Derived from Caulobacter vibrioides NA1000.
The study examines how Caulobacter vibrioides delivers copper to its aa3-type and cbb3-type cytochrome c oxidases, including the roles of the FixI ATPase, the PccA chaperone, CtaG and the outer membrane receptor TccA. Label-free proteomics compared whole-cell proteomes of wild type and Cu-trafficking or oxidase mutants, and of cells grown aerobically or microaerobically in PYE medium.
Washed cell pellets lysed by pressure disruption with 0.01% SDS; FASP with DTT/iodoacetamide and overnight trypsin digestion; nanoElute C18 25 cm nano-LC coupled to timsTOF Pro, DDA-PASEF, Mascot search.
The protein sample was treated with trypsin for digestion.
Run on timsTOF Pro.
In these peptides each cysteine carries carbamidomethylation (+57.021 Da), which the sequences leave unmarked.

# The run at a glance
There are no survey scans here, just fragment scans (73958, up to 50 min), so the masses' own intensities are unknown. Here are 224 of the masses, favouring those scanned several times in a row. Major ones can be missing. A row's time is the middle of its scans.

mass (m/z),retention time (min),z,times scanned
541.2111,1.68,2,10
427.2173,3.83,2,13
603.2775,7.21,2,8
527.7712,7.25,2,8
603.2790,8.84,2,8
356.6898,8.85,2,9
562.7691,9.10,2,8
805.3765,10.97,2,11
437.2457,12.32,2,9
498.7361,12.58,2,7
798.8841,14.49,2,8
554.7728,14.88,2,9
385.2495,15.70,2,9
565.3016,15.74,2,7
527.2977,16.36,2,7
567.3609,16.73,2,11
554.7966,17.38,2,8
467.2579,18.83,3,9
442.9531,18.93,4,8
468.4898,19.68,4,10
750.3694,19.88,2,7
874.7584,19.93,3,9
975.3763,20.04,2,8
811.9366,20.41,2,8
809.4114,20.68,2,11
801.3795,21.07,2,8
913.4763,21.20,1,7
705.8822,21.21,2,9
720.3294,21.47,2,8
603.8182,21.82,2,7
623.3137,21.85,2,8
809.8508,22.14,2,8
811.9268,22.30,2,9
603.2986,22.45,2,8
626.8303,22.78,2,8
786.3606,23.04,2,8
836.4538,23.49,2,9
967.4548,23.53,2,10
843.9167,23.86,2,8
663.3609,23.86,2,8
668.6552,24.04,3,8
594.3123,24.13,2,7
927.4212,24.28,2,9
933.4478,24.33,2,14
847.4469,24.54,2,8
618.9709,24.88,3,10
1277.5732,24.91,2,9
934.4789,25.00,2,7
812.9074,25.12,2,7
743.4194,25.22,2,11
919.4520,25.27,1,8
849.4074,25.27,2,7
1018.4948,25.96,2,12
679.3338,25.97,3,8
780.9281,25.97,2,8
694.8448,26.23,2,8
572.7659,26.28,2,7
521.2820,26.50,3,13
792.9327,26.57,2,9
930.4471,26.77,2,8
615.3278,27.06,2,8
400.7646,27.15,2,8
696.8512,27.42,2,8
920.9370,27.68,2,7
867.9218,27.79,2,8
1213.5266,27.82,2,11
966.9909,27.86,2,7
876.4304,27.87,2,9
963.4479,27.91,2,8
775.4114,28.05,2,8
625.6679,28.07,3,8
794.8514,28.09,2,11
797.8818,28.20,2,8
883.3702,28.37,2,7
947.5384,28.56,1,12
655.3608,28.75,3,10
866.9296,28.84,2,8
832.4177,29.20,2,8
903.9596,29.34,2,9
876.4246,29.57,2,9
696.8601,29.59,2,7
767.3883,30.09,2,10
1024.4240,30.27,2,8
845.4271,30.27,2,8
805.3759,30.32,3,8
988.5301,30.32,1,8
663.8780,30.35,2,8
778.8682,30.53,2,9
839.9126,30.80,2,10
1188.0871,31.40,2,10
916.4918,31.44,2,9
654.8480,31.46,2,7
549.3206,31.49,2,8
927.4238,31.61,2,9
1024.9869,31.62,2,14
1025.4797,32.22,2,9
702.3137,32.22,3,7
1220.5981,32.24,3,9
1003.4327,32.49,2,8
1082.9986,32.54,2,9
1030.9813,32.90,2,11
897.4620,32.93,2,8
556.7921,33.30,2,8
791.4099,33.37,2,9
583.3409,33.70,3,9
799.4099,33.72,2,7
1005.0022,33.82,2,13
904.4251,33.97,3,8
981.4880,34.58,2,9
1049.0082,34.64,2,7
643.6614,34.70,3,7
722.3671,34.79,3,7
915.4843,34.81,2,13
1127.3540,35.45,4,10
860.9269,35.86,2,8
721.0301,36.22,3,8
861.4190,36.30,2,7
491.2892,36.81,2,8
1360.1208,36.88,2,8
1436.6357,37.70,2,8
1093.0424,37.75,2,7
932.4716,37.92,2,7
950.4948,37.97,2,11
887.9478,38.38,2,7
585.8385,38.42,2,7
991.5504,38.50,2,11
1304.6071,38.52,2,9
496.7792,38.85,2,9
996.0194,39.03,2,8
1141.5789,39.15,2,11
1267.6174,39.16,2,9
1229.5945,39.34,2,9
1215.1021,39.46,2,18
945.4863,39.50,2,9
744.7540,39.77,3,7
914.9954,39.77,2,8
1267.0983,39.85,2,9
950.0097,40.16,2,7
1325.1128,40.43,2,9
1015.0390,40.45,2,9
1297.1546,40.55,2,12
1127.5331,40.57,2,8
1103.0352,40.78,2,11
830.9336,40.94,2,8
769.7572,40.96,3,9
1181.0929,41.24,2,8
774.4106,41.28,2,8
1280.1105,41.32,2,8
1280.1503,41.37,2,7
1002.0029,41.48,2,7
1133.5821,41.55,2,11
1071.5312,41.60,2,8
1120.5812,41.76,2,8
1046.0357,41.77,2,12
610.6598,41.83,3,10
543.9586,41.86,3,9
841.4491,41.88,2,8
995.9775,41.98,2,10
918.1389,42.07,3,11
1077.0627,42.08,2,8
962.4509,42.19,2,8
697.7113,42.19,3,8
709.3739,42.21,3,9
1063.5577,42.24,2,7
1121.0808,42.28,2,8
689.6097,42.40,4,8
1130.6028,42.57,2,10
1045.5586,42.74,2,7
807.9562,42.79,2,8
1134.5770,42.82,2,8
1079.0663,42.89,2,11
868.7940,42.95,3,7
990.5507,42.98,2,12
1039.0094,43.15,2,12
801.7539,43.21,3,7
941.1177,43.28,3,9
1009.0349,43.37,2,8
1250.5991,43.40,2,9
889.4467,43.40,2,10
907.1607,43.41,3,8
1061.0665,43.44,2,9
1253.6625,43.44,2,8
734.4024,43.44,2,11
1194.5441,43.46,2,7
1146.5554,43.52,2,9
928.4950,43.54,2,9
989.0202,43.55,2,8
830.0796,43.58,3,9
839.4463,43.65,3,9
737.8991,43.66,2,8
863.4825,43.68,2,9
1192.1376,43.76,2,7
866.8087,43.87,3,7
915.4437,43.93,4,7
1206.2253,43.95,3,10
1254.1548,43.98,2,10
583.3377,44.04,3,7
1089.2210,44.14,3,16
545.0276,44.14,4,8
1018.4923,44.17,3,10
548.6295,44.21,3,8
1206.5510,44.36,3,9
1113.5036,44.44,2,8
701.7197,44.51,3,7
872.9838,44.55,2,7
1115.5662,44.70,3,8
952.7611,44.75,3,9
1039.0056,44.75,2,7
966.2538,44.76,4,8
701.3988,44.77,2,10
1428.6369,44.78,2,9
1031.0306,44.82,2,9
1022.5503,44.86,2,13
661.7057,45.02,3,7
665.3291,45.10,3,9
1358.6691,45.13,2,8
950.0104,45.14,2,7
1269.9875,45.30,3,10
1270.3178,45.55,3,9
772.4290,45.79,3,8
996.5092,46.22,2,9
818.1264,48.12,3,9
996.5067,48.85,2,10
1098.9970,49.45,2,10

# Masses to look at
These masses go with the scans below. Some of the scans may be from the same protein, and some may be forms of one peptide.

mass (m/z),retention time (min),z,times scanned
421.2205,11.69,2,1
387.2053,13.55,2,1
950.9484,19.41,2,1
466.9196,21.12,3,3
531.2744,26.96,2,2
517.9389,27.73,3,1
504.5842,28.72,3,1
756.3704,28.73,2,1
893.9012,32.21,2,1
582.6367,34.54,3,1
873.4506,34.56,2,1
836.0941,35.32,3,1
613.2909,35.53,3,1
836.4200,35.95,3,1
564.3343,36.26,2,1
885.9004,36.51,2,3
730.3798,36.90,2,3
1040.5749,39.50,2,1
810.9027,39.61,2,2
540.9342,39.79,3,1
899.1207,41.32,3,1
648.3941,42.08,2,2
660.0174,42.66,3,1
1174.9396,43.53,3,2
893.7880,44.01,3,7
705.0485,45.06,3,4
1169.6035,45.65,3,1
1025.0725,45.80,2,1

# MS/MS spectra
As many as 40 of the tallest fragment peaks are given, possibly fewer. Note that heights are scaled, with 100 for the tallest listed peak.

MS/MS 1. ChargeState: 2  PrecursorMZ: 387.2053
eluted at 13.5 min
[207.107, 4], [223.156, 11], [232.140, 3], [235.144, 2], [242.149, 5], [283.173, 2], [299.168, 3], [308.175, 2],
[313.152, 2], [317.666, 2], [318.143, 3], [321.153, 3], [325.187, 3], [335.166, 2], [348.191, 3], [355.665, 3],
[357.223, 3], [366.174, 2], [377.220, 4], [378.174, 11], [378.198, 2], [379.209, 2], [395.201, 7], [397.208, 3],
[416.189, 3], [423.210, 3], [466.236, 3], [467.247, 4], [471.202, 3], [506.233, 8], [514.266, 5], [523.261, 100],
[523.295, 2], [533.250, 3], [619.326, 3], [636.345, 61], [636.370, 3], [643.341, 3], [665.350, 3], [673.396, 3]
Peptide matches:
1. HLGAYGR, probability 0.99
Source protein: Prolyl endopeptidase family (CCNA_03801, A0A0H3CCK4)
Peak assignments:
523.261  y5
636.345  y6
223.156  a2
378.174  y3-17
506.233  y5-17
395.201  y3
242.149  int. LGA
466.236  y4
619.326  y6-17
232.140  y2
378.198  prec-18^2+
379.209  b4
308.175  b3

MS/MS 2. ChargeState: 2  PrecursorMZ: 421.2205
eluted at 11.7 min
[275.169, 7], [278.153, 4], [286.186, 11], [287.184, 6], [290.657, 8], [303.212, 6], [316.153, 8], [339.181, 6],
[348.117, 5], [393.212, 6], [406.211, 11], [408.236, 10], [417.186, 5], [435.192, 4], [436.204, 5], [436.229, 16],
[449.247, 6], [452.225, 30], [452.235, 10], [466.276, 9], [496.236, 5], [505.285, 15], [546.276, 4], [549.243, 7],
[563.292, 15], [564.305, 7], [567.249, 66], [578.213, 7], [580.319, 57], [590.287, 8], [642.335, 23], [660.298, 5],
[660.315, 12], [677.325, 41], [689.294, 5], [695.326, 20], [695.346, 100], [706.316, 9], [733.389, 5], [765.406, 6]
Peptide matches:
1. GAAHVMGAK, probability 0.99
Source protein: Ceramide reductase (cerR, A0A0H3C8X7)
Peak assignments:
677.325  b8-18
642.335  y6
695.326  b8
436.229  b5
505.285  y5
406.211  y4
408.236  a5
275.169  y3

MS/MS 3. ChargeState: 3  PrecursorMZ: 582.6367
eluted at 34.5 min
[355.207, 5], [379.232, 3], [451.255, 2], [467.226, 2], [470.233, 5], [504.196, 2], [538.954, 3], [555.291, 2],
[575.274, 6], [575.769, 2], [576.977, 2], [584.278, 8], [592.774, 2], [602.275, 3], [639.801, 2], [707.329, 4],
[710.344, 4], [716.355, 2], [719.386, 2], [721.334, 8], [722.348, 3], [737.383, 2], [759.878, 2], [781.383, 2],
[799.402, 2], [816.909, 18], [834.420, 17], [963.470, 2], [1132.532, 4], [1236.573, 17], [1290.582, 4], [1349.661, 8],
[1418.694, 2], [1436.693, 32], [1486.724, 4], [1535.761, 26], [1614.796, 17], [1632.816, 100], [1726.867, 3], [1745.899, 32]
Peptide matches:
1. LPVSLSWELHNDHAK, probability 0.99
Source protein: Uncharacterized protein (CCNA_01135, A0A0H3C776)
Peak assignments:
1632.816  y14
1745.899  prec
1436.693  y12
1535.761  y13
816.909  y14^2+
834.420  y7
1236.573  y10
1614.796  y14-18
721.334  y6
584.278  y5
1349.661  y11
575.274  y9^2+
355.207  y3
470.233  y4
1132.532  y9-17
710.344  y12-17^2+
379.232  b4-18
963.470  y8
1418.694  y12-18
759.878  y13-17^2+
504.196  int. HNDH

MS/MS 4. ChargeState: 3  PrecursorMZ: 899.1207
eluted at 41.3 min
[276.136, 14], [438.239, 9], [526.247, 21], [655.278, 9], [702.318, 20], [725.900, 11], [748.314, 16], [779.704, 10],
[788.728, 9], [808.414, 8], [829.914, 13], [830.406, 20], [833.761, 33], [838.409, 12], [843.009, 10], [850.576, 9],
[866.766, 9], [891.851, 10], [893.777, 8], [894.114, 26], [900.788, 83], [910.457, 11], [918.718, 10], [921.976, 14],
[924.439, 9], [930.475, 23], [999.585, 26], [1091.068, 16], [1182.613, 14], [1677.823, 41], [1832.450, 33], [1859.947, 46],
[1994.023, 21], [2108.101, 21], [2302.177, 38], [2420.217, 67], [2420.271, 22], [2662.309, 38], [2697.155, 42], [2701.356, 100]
Peptide matches:
1. FQGPSANGM[Oxidation]PELHNLSPSISVLLDR, probability 0.60
Source protein: Phosphogluconate dehydratase (edd, A0A0H3CB86), if the peptide is right
Peak assignments:
2420.217  y23
999.585  y9
2108.101  y19
1994.023  y18
702.318  b7
276.136  b2
725.900  y13^2+

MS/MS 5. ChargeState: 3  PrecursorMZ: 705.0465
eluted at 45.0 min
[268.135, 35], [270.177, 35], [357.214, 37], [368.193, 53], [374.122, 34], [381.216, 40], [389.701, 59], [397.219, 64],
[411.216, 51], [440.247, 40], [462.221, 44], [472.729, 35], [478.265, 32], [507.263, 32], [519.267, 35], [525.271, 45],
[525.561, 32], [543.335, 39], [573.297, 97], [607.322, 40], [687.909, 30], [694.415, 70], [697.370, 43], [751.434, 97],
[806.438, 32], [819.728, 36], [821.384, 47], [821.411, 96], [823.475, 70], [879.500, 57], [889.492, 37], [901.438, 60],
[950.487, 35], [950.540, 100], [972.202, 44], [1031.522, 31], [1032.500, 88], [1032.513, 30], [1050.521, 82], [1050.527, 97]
Peptide matches:
1. AGLVHEDVQTIAGAGLSLYAK, probability 0.90
Source protein: Phosphogluconate dehydratase (edd, A0A0H3CB86)
Peak assignments:
950.540  y10
573.297  b11-18^2+
751.434  y7
821.411  b8
1050.521  b10
694.415  y6
879.500  y9
411.216  b8^2+
607.322  b6
381.216  y3
440.247  y9^2+
1032.513  b10-18

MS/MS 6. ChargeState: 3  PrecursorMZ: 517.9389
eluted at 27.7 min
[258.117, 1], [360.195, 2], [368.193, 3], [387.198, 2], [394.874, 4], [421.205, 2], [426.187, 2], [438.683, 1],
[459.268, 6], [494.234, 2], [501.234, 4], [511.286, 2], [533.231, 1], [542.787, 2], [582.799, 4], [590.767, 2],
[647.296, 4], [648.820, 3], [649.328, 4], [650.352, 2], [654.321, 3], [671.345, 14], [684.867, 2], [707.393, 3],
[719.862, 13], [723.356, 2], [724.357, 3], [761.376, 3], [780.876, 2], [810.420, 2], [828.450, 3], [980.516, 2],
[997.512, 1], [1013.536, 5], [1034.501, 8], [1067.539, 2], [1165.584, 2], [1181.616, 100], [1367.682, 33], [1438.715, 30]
Peptide matches:
1. LAADPAWRPDAAAAR, probability 0.99
Source protein: Protein-glutamine gamma-glutamyltransferase-like C-terminal domain-containing protein (CCNA_03887, A0A0H3IA71)
Peak assignments:
1181.616  y11
1367.682  y13
1438.715  y14
671.345  y7
719.862  y14^2+
459.268  y5
1013.536  y9
582.799  b11^2+
648.820  y12^2+
654.321  y7-17
542.787  y10^2+
810.420  y8-17
723.356  int. PAWRPD
1067.539  y10-17

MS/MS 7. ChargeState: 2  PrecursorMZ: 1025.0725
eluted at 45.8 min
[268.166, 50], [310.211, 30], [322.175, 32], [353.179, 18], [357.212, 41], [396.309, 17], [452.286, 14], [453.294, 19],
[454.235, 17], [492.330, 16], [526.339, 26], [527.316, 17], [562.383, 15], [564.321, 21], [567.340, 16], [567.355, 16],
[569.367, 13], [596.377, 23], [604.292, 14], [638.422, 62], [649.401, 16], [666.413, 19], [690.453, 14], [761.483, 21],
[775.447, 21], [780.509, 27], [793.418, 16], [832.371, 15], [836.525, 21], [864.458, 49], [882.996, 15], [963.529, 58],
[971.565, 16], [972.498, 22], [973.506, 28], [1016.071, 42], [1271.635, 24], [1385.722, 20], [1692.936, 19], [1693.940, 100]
Peptide matches:
1. ITAAPLVLGSYVAAGTELFR, probability 0.90
Source protein: Nickel-cobalt-cadmium resistance protein NccB (CCNA_02807, A0A0H3CAR8)
Peak assignments:
638.422  a7
963.529  y9
268.166  b3-18
864.458  y8
1016.071  prec-18^2+
357.212  b4
310.211  int. PLV
564.321  y4
761.483  b8-18
836.525  b9
666.413  b7
1692.936  y16
567.355  b6
793.418  y7

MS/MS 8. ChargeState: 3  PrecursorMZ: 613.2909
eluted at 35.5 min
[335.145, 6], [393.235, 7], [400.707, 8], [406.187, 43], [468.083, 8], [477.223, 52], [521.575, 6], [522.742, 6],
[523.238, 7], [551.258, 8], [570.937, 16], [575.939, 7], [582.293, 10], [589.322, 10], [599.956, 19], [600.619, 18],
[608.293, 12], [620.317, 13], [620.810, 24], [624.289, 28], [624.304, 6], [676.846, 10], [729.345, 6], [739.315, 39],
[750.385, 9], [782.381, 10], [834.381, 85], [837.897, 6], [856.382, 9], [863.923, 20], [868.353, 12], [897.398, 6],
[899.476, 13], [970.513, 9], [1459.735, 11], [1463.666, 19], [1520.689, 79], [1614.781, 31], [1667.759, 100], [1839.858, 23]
Peptide matches:
1. GLFGGRPVDAEDFAACR, probability 0.99
Source protein: Protein-glutamine gamma-glutamyltransferase-like C-terminal domain-containing protein (CCNA_03887, A0A0H3IA71)
Peak assignments:
1667.759  y15
834.381  y15^2+
1520.689  y14
477.223  y4
406.187  y3
739.315  y6
624.289  y5
1463.666  y13
899.476  b9
868.353  y7
970.513  b10
335.145  y2

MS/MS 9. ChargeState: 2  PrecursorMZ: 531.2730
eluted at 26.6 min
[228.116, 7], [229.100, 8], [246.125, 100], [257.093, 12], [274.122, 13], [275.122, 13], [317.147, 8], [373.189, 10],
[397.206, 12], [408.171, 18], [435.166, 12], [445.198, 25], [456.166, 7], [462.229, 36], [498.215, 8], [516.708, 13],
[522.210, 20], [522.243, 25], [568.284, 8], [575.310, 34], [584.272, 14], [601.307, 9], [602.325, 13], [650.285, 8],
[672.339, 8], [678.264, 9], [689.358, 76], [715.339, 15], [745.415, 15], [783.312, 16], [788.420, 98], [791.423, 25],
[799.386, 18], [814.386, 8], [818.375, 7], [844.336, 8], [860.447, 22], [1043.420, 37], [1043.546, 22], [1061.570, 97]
Peptide matches:
1. CLVNLSNGGK, probability 0.90
Source protein: Prolyl endopeptidase family (CCNA_03801, A0A0H3CCK4)
Peak assignments:
246.125  a2
788.420  y8
689.358  y7
462.229  y5
575.310  y6
445.198  y5-17
274.122  b2
373.189  b3
672.339  y7-17

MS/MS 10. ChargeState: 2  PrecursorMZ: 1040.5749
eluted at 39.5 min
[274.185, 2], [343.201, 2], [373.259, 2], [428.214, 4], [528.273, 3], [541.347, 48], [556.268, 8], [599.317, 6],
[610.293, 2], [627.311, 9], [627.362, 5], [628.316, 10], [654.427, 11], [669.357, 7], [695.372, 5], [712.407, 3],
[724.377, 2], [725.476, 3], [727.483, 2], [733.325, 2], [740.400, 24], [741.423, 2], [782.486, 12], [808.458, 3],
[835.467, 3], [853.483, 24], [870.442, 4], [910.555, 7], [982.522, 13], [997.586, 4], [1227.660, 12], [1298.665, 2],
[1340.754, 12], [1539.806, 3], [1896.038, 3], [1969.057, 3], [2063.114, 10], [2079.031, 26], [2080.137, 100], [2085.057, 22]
Peptide matches:
1. IAAGDQALIETSQGALPAVVR, probability 0.99
Source protein: Nickel-cobalt-cadmium resistance protein NccB (CCNA_02807, A0A0H3CAR8)
Peak assignments:
2080.137  prec
541.347  y5
740.400  b8
853.483  b9
982.522  b10
1227.660  y12
782.486  y8
1340.754  y13
654.427  y6
627.311  b7
556.268  b6
910.555  y9
599.317  a7
428.214  b5
997.586  y10
1539.806  b16
1896.038  y19
725.476  y7
835.467  b9-18
274.185  y2
610.293  b7-17
373.259  y3
1298.665  b13

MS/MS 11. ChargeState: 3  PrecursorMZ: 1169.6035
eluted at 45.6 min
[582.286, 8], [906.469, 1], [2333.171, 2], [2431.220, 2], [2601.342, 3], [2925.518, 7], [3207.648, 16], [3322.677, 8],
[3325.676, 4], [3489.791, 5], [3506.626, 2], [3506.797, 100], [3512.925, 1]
Peptide matches:
1. ALDPNAPNIGIVSAYNDMLSAHQPLEAYPALIK, probability 0.60
Source protein: Phosphogluconate dehydratase (edd, A0A0H3CB86), if the peptide is right
Peak assignments:
3506.797  prec
3207.648  y30
582.286  b6
3322.677  y31
2925.518  y27
2601.342  y24
2431.220  y22
906.469  b9

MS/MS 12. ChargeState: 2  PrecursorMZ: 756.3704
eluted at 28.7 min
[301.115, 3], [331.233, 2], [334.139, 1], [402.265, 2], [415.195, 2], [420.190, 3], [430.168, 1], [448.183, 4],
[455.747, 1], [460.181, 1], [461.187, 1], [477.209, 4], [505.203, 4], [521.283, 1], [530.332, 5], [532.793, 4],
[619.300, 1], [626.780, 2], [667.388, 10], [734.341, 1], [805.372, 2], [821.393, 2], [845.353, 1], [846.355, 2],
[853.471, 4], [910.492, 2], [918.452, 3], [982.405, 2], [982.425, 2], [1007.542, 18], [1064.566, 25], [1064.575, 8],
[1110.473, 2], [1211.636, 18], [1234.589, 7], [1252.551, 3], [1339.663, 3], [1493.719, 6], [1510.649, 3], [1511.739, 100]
Peptide matches:
1. GGGEFGPGWHQAALK, probability 0.99
Source protein: Prolyl endopeptidase family (CCNA_03801, A0A0H3CCK4)
Peak assignments:
1511.739  prec
1064.566  y10
1007.542  y9
1211.636  y11
667.388  y6
530.332  y5
448.183  b5
477.209  a6
505.203  b6
853.471  y7
532.793  y10^2+
301.115  b4
420.190  a5
1252.551  b13
910.492  y8
982.425  b10
402.265  y4
1110.473  b11
626.780  b13^2+
331.233  y3
845.353  b9
430.168  b5-18
334.139  int. GEF
455.747  y8^2+

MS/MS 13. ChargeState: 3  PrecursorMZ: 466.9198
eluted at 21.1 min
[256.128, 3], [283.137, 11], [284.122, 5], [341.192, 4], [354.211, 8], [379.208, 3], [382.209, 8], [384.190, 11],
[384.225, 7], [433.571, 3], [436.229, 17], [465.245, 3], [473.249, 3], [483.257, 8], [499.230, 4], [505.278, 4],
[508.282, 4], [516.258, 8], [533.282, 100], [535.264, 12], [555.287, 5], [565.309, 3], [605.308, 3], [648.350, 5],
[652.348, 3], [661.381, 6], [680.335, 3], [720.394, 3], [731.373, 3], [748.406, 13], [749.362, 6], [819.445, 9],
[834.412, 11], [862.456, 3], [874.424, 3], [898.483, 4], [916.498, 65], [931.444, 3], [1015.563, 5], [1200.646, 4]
Peptide matches:
1. TPANVPASKPGFGR, probability 0.99
Source protein: Phosphogluconate dehydratase (edd, A0A0H3CB86)
Peak assignments:
533.282  y5
916.498  y9
436.229  y4
748.406  y7
384.190  b4
283.137  int. PAN
819.445  y8
382.209  int. PANV
516.258  y5-17
483.257  b5
384.225  int. PASK
661.381  y6
1015.563  y10
1200.646  y12
898.483  y9-18
508.282  y10^2+
465.245  b5-18
565.309  y11^2+
256.128  int. PAS
731.373  y7-17
379.208  y3

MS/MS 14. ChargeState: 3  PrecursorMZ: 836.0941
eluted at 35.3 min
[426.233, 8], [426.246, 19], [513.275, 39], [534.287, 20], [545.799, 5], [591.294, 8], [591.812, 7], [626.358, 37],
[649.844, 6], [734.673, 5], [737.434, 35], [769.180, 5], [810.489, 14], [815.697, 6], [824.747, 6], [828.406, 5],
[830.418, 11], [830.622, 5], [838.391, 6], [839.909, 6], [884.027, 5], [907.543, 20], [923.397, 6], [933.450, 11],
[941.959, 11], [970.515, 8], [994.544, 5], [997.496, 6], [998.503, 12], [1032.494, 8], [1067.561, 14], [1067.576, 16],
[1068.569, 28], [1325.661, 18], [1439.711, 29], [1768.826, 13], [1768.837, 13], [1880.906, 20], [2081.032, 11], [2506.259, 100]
Peptide matches:
1. LRPGAEIVASNGCNPCAILSPGPR, probability 0.90
Source protein: Prolyl endopeptidase family (CCNA_03801, A0A0H3CCK4)
Peak assignments:
2506.259  prec
513.275  y5
626.358  y6
737.434  b7
1439.711  b14
534.287  y10^2+
907.543  b9
1880.906  b18
426.246  y4
1325.661  b13
1067.561  y10
810.489  y8
941.959  y18^2+
933.450  y18-17^2+
830.418  prec-17^3+
2081.032  b20
970.515  y9
1032.494  b20-17^2+
997.496  b19^2+
839.909  b16-18^2+
545.799  b11-18^2+

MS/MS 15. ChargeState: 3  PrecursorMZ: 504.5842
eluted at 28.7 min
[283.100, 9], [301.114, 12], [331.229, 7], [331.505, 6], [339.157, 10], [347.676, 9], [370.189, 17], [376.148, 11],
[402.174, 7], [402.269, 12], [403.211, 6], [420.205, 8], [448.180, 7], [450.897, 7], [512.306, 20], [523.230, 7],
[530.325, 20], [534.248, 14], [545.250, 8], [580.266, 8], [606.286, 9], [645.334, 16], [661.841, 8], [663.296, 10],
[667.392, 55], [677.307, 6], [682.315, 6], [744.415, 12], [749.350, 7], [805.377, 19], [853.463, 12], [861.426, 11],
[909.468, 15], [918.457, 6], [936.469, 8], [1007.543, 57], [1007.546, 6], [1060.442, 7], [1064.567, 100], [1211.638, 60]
The same neutral mass as scan 12, in a different charge state and at about the same time. Shared peaks include that scan's y3, y4, y5, y6, y7, y9, y10 and y11.
Peptide matches:
1. GGGEFGPGWHQAALK, probability 0.99
Source protein: Prolyl endopeptidase family (CCNA_03801, A0A0H3CCK4)
Peak assignments:
1064.567  y10
1211.638  y11
1007.543  y9
667.392  y6
530.325  y5
853.463  y7
402.269  y4
301.114  b4
283.100  b4-18
661.841  y12-18^2+
331.229  y3
448.180  b5

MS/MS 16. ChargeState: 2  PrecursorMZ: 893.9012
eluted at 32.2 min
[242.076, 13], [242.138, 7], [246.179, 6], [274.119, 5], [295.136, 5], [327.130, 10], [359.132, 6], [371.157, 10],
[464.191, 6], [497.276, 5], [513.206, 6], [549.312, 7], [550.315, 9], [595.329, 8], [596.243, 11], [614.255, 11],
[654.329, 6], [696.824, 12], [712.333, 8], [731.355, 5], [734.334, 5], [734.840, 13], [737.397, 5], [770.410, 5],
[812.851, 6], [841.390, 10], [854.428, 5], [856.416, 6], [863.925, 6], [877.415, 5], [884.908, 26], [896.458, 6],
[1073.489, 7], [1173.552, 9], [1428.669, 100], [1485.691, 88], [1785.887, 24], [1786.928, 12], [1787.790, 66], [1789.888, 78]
Peptide matches:
1. DWGPGTTTDSGYGM[Oxidation]VVK, probability 0.90
Source protein: Prolyl endopeptidase family (CCNA_03801, A0A0H3CCK4)
Peak assignments:
1428.669  y14
1485.691  y15
884.908  prec-18^2+
734.840  y15-17^2+
596.243  b6-18
614.255  b6
1173.552  y11
549.312  y5
856.416  y8
513.206  b5
359.132  b3
246.179  y2
274.119  a2
734.334  y15-18^2+

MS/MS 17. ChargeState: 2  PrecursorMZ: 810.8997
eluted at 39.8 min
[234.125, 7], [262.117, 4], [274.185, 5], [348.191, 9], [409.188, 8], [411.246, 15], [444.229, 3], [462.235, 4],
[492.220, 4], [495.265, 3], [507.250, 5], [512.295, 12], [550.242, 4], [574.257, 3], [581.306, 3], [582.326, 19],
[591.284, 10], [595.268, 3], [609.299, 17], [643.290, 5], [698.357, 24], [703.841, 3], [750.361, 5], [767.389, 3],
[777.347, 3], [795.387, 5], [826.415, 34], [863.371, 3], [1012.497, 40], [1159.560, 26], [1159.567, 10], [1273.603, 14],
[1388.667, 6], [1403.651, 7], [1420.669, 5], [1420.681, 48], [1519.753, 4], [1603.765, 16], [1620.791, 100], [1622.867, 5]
Peptide matches:
1. TVFNFWQDATHVR, probability 0.99
Source protein: Prolyl endopeptidase family (CCNA_03801, A0A0H3CCK4)
Peak assignments:
1620.791  prec
1420.681  y11
1012.497  y8
826.415  y7
698.357  y6
609.299  b5
411.246  y3
1273.603  y10
512.295  y4
591.284  b5-18
1159.567  y9
348.191  b3
409.188  int. FNF
234.125  int. FN-28
1403.651  y11-17
795.387  b6
274.185  y2
1519.753  y12
462.235  b4
262.117  int. FN
444.229  b4-18
495.265  y4-17
581.306  a5
767.389  a6
595.268  int. FNFW

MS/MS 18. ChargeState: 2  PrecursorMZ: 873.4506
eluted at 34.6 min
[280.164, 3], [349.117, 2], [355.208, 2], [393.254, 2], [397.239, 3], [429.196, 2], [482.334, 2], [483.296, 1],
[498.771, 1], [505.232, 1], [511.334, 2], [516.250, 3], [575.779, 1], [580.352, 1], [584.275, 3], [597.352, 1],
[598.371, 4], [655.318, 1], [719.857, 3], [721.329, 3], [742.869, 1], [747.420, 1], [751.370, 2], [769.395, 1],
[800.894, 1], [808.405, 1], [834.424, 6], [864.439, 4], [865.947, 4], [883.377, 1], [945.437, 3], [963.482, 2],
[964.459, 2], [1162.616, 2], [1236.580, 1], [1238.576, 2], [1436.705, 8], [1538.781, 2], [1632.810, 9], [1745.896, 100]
The same neutral mass as scan 3, in a different charge state and at about the same time. Shared peaks include scan 3's y3, y5, y6, y7, y8, y10, y12 and y14.
Peptide matches:
1. LPVSLSWELHNDHAK, probability 0.99
Source protein: Uncharacterized protein (CCNA_01135, A0A0H3C776)
Peak assignments:
1745.896  prec
1632.810  y14
1436.705  y12
834.424  y7
864.439  prec-18^2+
584.275  y5
945.437  y8-18
397.239  b4
721.329  y6
355.208  y3
963.482  y8
1162.616  b10
808.405  y14-17^2+
1236.580  y10
597.352  b6

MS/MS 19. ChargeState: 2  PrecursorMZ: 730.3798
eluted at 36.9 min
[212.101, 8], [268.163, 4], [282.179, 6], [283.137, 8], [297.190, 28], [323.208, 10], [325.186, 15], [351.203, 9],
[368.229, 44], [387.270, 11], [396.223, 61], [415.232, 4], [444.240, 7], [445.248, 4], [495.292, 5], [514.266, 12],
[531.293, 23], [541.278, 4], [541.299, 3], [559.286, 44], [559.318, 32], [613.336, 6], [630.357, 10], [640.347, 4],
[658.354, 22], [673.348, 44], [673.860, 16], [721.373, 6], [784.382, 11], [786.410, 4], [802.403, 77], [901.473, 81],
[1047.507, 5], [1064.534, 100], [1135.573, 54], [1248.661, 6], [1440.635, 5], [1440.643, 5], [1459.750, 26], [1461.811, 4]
Peptide matches:
1. GGPLAYVQDGDVIR, probability 0.99
Source protein: Phosphogluconate dehydratase (edd, A0A0H3CB86)
Peak assignments:
1064.534  y9
901.473  y8
802.403  y7
396.223  b5
1135.573  y10
368.229  a5
559.286  b6
559.318  y5
297.190  a4
1459.750  prec
531.293  a6
658.354  b7
325.186  b4
387.270  y3
630.357  a7
212.101  b3
1248.661  y11
282.179  int. PLA
721.373  prec-18^2+
1047.507  y9-17
786.410  b8
541.278  b6-18
268.163  int. GPL
640.347  b7-18

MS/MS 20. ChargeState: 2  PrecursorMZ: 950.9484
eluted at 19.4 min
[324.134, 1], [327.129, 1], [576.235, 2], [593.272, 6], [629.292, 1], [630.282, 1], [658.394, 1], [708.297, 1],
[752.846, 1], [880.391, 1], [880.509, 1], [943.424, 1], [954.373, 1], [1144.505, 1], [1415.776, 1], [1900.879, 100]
Peptide matches:
1. AGVGQTDKEGHIDMSAER, probability 0.60
Source protein: Nickel-cobalt-cadmium resistance protein NccB (CCNA_02807, A0A0H3CAR8), if the peptide is right
Peak assignments:
1900.879  prec
593.272  y5
576.235  y5-17
629.292  b7
708.297  y6
1144.505  y10

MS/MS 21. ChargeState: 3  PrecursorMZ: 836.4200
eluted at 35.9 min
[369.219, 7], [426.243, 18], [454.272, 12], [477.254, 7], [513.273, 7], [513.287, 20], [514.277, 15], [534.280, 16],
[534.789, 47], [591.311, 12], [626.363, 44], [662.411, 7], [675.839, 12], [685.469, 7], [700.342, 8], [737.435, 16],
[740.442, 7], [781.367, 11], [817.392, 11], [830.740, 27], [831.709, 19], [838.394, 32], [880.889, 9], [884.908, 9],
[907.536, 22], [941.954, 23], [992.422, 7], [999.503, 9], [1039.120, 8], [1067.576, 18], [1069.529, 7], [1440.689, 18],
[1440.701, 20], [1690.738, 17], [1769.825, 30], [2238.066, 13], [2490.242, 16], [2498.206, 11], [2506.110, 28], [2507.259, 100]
Relative to scan 14, the neutral mass is about 0.98 Da heavier. Recurring here: that scan's b7, b9, y4, y5, y6, y10 and y10^2+. Moved by the same mass: scan 14's b14 to 1440.689.
Peptide matches:
1. LRPGAEIVASN[Deamidated]GCNPCAILSPGPR, probability 0.75
2. LRPGAEIVASNGCN[Deamidated]PCAILSPGPR, probability 0.10
Source protein: Prolyl endopeptidase family (CCNA_03801, A0A0H3CCK4)
Peak assignments for the leading candidate:
2507.259  prec
626.363  y6
830.740  prec-17^3+
907.536  b9
1440.689  b14
426.243  y4
1067.576  y10
534.280  y10^2+
737.435  b7
2238.066  y22
454.272  b9^2+
591.311  y11^2+
884.908  b17^2+
477.254  y9-17^2+
369.219  b7^2+
513.273  y5

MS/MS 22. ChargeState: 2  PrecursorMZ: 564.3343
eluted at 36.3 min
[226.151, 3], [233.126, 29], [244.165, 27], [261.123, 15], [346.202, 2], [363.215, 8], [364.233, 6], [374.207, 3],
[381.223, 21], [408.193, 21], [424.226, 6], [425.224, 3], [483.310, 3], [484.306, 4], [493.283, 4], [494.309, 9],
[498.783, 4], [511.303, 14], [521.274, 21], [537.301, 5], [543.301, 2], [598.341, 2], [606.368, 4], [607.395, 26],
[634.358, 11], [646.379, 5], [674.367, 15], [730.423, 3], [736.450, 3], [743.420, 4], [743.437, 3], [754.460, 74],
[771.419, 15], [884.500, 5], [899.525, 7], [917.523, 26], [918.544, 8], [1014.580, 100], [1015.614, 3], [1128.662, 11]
Peptide matches:
1. IPYFLIHPK, probability 0.99
Source protein: Prolyl endopeptidase family (CCNA_03801, A0A0H3CCK4)
Peak assignments:
1014.580  y8
754.460  y6
233.126  int. PY-28
244.165  y2
607.395  y5
917.523  y7
521.274  b4
381.223  y3
408.193  int. PYF
261.123  int. PY
771.419  int. PYFLIH
511.303  int. FLIH
634.358  b5
494.309  y4
363.215  y3-18
364.233  int. LIH
884.500  b7
493.283  a4
606.368  a5
374.207  b3

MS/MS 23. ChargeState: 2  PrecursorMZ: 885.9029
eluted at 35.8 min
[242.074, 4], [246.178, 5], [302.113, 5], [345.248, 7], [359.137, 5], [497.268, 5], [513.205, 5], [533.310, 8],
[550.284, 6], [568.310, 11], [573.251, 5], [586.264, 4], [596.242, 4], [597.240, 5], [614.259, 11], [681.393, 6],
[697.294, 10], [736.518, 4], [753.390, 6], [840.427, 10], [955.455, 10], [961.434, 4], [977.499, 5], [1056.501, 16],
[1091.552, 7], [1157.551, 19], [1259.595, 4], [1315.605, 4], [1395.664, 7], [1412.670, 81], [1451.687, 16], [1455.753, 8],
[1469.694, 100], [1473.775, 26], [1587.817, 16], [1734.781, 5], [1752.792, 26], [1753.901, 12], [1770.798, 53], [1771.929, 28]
Compared with scan 16, this peptide measures about 16.00 Da lighter. Shared peaks include scan 16's b3, b5, b6 and y2. Moved by the same mass: scan 16's y5 to 533.310, y8 to 840.427, y11 to 1157.551, y14 to 1412.670, y15 to 1469.694.
Peptide matches:
1. DWGPGTTTDSGYGMVVK, probability 0.99
Source protein: Prolyl endopeptidase family (CCNA_03801, A0A0H3CCK4)
Peak assignments:
1469.694  y15
1412.670  y14
1770.798  prec
1157.551  y11
1451.687  y15-18
1056.501  y10
614.259  b6
840.427  y8
697.294  b7-18
955.455  y9
533.310  y5
345.248  y3
1395.664  y14-17
753.390  y7
513.205  b5
573.251  int. PGTTTD
302.113  b2
359.137  b3
246.178  y2
596.242  b6-18
1315.605  y13
586.264  a6

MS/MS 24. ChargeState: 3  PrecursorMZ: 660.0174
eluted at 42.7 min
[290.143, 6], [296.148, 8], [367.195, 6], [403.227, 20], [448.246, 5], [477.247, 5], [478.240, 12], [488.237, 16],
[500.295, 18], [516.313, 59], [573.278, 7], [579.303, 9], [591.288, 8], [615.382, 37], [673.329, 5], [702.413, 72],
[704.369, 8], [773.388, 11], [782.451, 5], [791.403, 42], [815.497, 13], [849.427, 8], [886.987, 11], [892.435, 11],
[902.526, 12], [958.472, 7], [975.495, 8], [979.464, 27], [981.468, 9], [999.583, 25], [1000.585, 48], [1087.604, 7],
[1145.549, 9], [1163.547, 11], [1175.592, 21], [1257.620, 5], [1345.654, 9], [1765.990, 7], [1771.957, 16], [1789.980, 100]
Peptide matches:
1. GMPELHNLSPSISVLLDR, probability 0.99
Source protein: Phosphogluconate dehydratase (edd, A0A0H3CB86)
Peak assignments:
1789.980  y16
702.413  y6
516.313  y4
615.382  y5
979.464  b9
999.583  y9
403.227  y3
500.295  y9^2+
1771.957  y16-18
815.497  y7
902.526  y8
886.987  y16-17^2+
892.435  b8
1163.547  b11
1145.549  b11-18
1345.654  b13-18
704.369  int. PELHNL
591.288  int. PELHN
573.278  b11-18^2+
290.143  y2
782.451  y14^2+
673.329  b13-18^2+
477.247  int. PELH

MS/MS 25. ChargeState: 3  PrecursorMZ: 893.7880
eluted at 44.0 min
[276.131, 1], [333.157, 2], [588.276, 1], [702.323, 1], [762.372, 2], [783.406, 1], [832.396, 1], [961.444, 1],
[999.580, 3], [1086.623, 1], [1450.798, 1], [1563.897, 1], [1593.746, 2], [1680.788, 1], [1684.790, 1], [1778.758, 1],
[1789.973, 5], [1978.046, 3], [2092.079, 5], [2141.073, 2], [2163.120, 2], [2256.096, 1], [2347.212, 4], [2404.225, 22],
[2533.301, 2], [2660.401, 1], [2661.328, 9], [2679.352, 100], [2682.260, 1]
Relative to scan 24, the neutral mass is about 701.31 Da heavier. Recurring here: scan 24's y9 and y16. Shifted by that mass: that scan's b8 to 1593.746 (b15 here), b9 to 1680.788 (b16 here).
Peptide matches:
1. FQGPSANGMPELHNLSPSISVLLDR, probability 0.90
Source protein: Phosphogluconate dehydratase (edd, A0A0H3CB86)
Peak assignments:
2679.352  prec
2404.225  y23
1789.973  y16
2092.079  y19
2347.212  y22
1978.046  y18
999.580  y9
333.157  b3
2163.120  y20
1593.746  b15
276.131  b2
1680.788  b16
1086.623  y10
832.396  b16-17^2+
702.323  b7
588.276  b6
1563.897  y14
1450.798  y13

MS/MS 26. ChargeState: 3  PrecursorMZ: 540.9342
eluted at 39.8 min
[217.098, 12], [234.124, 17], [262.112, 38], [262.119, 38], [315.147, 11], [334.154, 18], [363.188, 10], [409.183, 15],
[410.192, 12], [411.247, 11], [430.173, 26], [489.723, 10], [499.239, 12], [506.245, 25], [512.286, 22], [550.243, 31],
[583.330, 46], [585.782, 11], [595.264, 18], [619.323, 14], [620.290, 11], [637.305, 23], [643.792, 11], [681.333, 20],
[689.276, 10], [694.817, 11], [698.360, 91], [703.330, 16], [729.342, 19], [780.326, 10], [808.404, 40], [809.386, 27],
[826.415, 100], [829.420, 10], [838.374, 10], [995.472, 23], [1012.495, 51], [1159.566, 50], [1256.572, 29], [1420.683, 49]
The same neutral mass as scan 17, in a different charge state and at about the same time. The peaks in common include that scan's y3, y4, y6, y7, y8, y9 and y11.
Peptide matches:
1. TVFNFWQDATHVR, probability 0.99
Source protein: Prolyl endopeptidase family (CCNA_03801, A0A0H3CCK4)
Peak assignments:
826.415  y7
698.360  y6
1012.495  y8
1159.566  y9
1420.683  y11
583.330  y5
808.404  y7-18
262.119  int. FN
1256.572  y10-17
809.386  y7-17
430.173  int. WQD
995.472  y8-17
637.305  y10^2+
512.286  y4
681.333  y6-17
334.154  int. FW
595.264  int. FNFW
234.124  int. FN-28
315.147  int. WQ
411.247  y3

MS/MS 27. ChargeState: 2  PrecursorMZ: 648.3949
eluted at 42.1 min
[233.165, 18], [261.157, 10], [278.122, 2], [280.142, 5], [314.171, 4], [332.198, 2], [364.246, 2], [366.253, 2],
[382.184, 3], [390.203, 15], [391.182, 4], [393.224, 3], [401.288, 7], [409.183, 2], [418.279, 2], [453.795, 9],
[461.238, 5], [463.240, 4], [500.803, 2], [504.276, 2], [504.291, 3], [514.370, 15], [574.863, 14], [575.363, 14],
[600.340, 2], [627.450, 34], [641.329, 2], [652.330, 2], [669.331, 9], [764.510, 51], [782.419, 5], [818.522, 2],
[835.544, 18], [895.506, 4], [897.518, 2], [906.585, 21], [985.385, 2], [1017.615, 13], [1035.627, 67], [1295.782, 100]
Peptide matches:
1. FLEAAHLLLLR, probability 0.99
Source protein: Protein-glutamine gamma-glutamyltransferase-like C-terminal domain-containing protein (CCNA_03887, A0A0H3IA71)
Peak assignments:
1295.782  prec
1035.627  y9
764.510  y6
627.450  y5
906.585  y8
233.165  a2
835.544  y7
514.370  y4
390.203  b3
575.363  y10^2+ isotope
574.863  y10^2+
1017.615  y9-18
261.157  b2
453.795  y8^2+
669.331  b6
401.288  y3
782.419  b7
280.142  int. AAH
461.238  b4
895.506  b8
314.171  int. LEA
393.224  int. AAHL
409.183  int. EAAH
818.522  y7-17
418.279  y7^2+

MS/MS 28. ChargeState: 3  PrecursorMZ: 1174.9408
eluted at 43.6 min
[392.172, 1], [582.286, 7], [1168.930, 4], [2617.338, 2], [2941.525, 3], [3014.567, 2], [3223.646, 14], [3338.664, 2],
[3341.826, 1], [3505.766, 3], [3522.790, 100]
Peptide matches:
1. ALDPNAPNIGIVSAYNDM[Oxidation]LSAHQPLEAYPALIK, probability 0.60
Source protein: Phosphogluconate dehydratase (edd, A0A0H3CB86), if the peptide is right
Peak assignments:
3522.790  prec
3223.646  y30
582.286  b6
1168.930  prec-18^3+
2941.525  y27
3338.664  y31
2617.338  y24

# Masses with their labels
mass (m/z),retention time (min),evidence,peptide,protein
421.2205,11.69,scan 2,GAAHVMGAK,cerR
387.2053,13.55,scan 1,HLGAYGR,Prolyl endopeptidase family (A0A0H3CCK4)
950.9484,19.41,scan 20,AGVGQTDKEGHIDMSAER (uncertain),"Nickel-cobalt-cadmium resistance protein NccB (A0A0H3CAR8), if the peptide is right"
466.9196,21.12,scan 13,TPANVPASKPGFGR,edd
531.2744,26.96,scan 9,CLVNLSNGGK,Prolyl endopeptidase family (A0A0H3CCK4)
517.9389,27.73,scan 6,LAADPAWRPDAAAAR,Protein-glutamine gamma-glutamyltransferase-like C-terminal domain-containing protein (A0A0H3IA71)
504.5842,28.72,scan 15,GGGEFGPGWHQAALK,Prolyl endopeptidase family (A0A0H3CCK4)
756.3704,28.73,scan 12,GGGEFGPGWHQAALK,Prolyl endopeptidase family (A0A0H3CCK4)
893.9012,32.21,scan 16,DWGPGTTTDSGYGM[Oxidation]VVK,Prolyl endopeptidase family (A0A0H3CCK4)
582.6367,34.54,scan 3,LPVSLSWELHNDHAK,Uncharacterized protein (A0A0H3C776)
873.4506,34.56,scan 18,LPVSLSWELHNDHAK,Uncharacterized protein (A0A0H3C776)
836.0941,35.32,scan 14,LRPGAEIVASNGCNPCAILSPGPR,Prolyl endopeptidase family (A0A0H3CCK4)
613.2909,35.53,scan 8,GLFGGRPVDAEDFAACR,Protein-glutamine gamma-glutamyltransferase-like C-terminal domain-containing protein (A0A0H3IA71)
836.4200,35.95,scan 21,LRPGAEIVASN[Deamidated]GCNPCAILSPGPR (site uncertain),Prolyl endopeptidase family (A0A0H3CCK4)
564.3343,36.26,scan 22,IPYFLIHPK,Prolyl endopeptidase family (A0A0H3CCK4)
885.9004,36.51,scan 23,DWGPGTTTDSGYGMVVK,Prolyl endopeptidase family (A0A0H3CCK4)
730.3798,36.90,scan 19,GGPLAYVQDGDVIR,edd
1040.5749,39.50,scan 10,IAAGDQALIETSQGALPAVVR,Nickel-cobalt-cadmium resistance protein NccB (A0A0H3CAR8)
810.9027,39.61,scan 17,TVFNFWQDATHVR,Prolyl endopeptidase family (A0A0H3CCK4)
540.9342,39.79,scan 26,TVFNFWQDATHVR,Prolyl endopeptidase family (A0A0H3CCK4)
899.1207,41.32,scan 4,FQGPSANGM[Oxidation]PELHNLSPSISVLLDR (uncertain),"edd, if the peptide is right"
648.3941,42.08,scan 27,FLEAAHLLLLR,Protein-glutamine gamma-glutamyltransferase-like C-terminal domain-containing protein (A0A0H3IA71)
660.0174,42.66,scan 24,GMPELHNLSPSISVLLDR,edd
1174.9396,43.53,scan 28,ALDPNAPNIGIVSAYNDM[Oxidation]LSAHQPLEAYPALIK (uncertain),"edd, if the peptide is right"
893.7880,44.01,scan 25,FQGPSANGMPELHNLSPSISVLLDR,edd
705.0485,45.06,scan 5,AGLVHEDVQTIAGAGLSLYAK,edd
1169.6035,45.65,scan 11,ALDPNAPNIGIVSAYNDMLSAHQPLEAYPALIK (uncertain),"edd, if the peptide is right"
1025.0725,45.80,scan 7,ITAAPLVLGSYVAAGTELFR,Nickel-cobalt-cadmium resistance protein NccB (A0A0H3CAR8)

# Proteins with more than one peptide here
- Scans 1, 9, 12, 14, 15, 16, 17, 21, 22, 23 and 26: 7 peptides of Prolyl endopeptidase family (CCNA_03801, A0A0H3CCK4). These scans cover residues 132-144, 194-203, 248-264, 370-393, 507-515, 563-577 and 604-610 of its 753 residues.
- Scans 5, 13, 19, 24 and 25: 5 peptides of Phosphogluconate dehydratase (edd, A0A0H3CB86). These scans cover residues 365-385, 478-502, 534-547 and 568-581 of its 602 residues. Scans 4, 11 and 28 may belong here too.
- Scans 6, 8 and 27: 3 peptides of Protein-glutamine gamma-glutamyltransferase-like C-terminal domain-containing protein (CCNA_03887, A0A0H3IA71). These scans cover residues 93-107, 122-132 and 178-194 of its 208 residues.
- Scans 7 and 10: 2 peptides of Nickel-cobalt-cadmium resistance protein NccB (CCNA_02807, A0A0H3CAR8). These scans cover residues 232-251 and 272-292 of its 411 residues. Scan 20 may belong here too.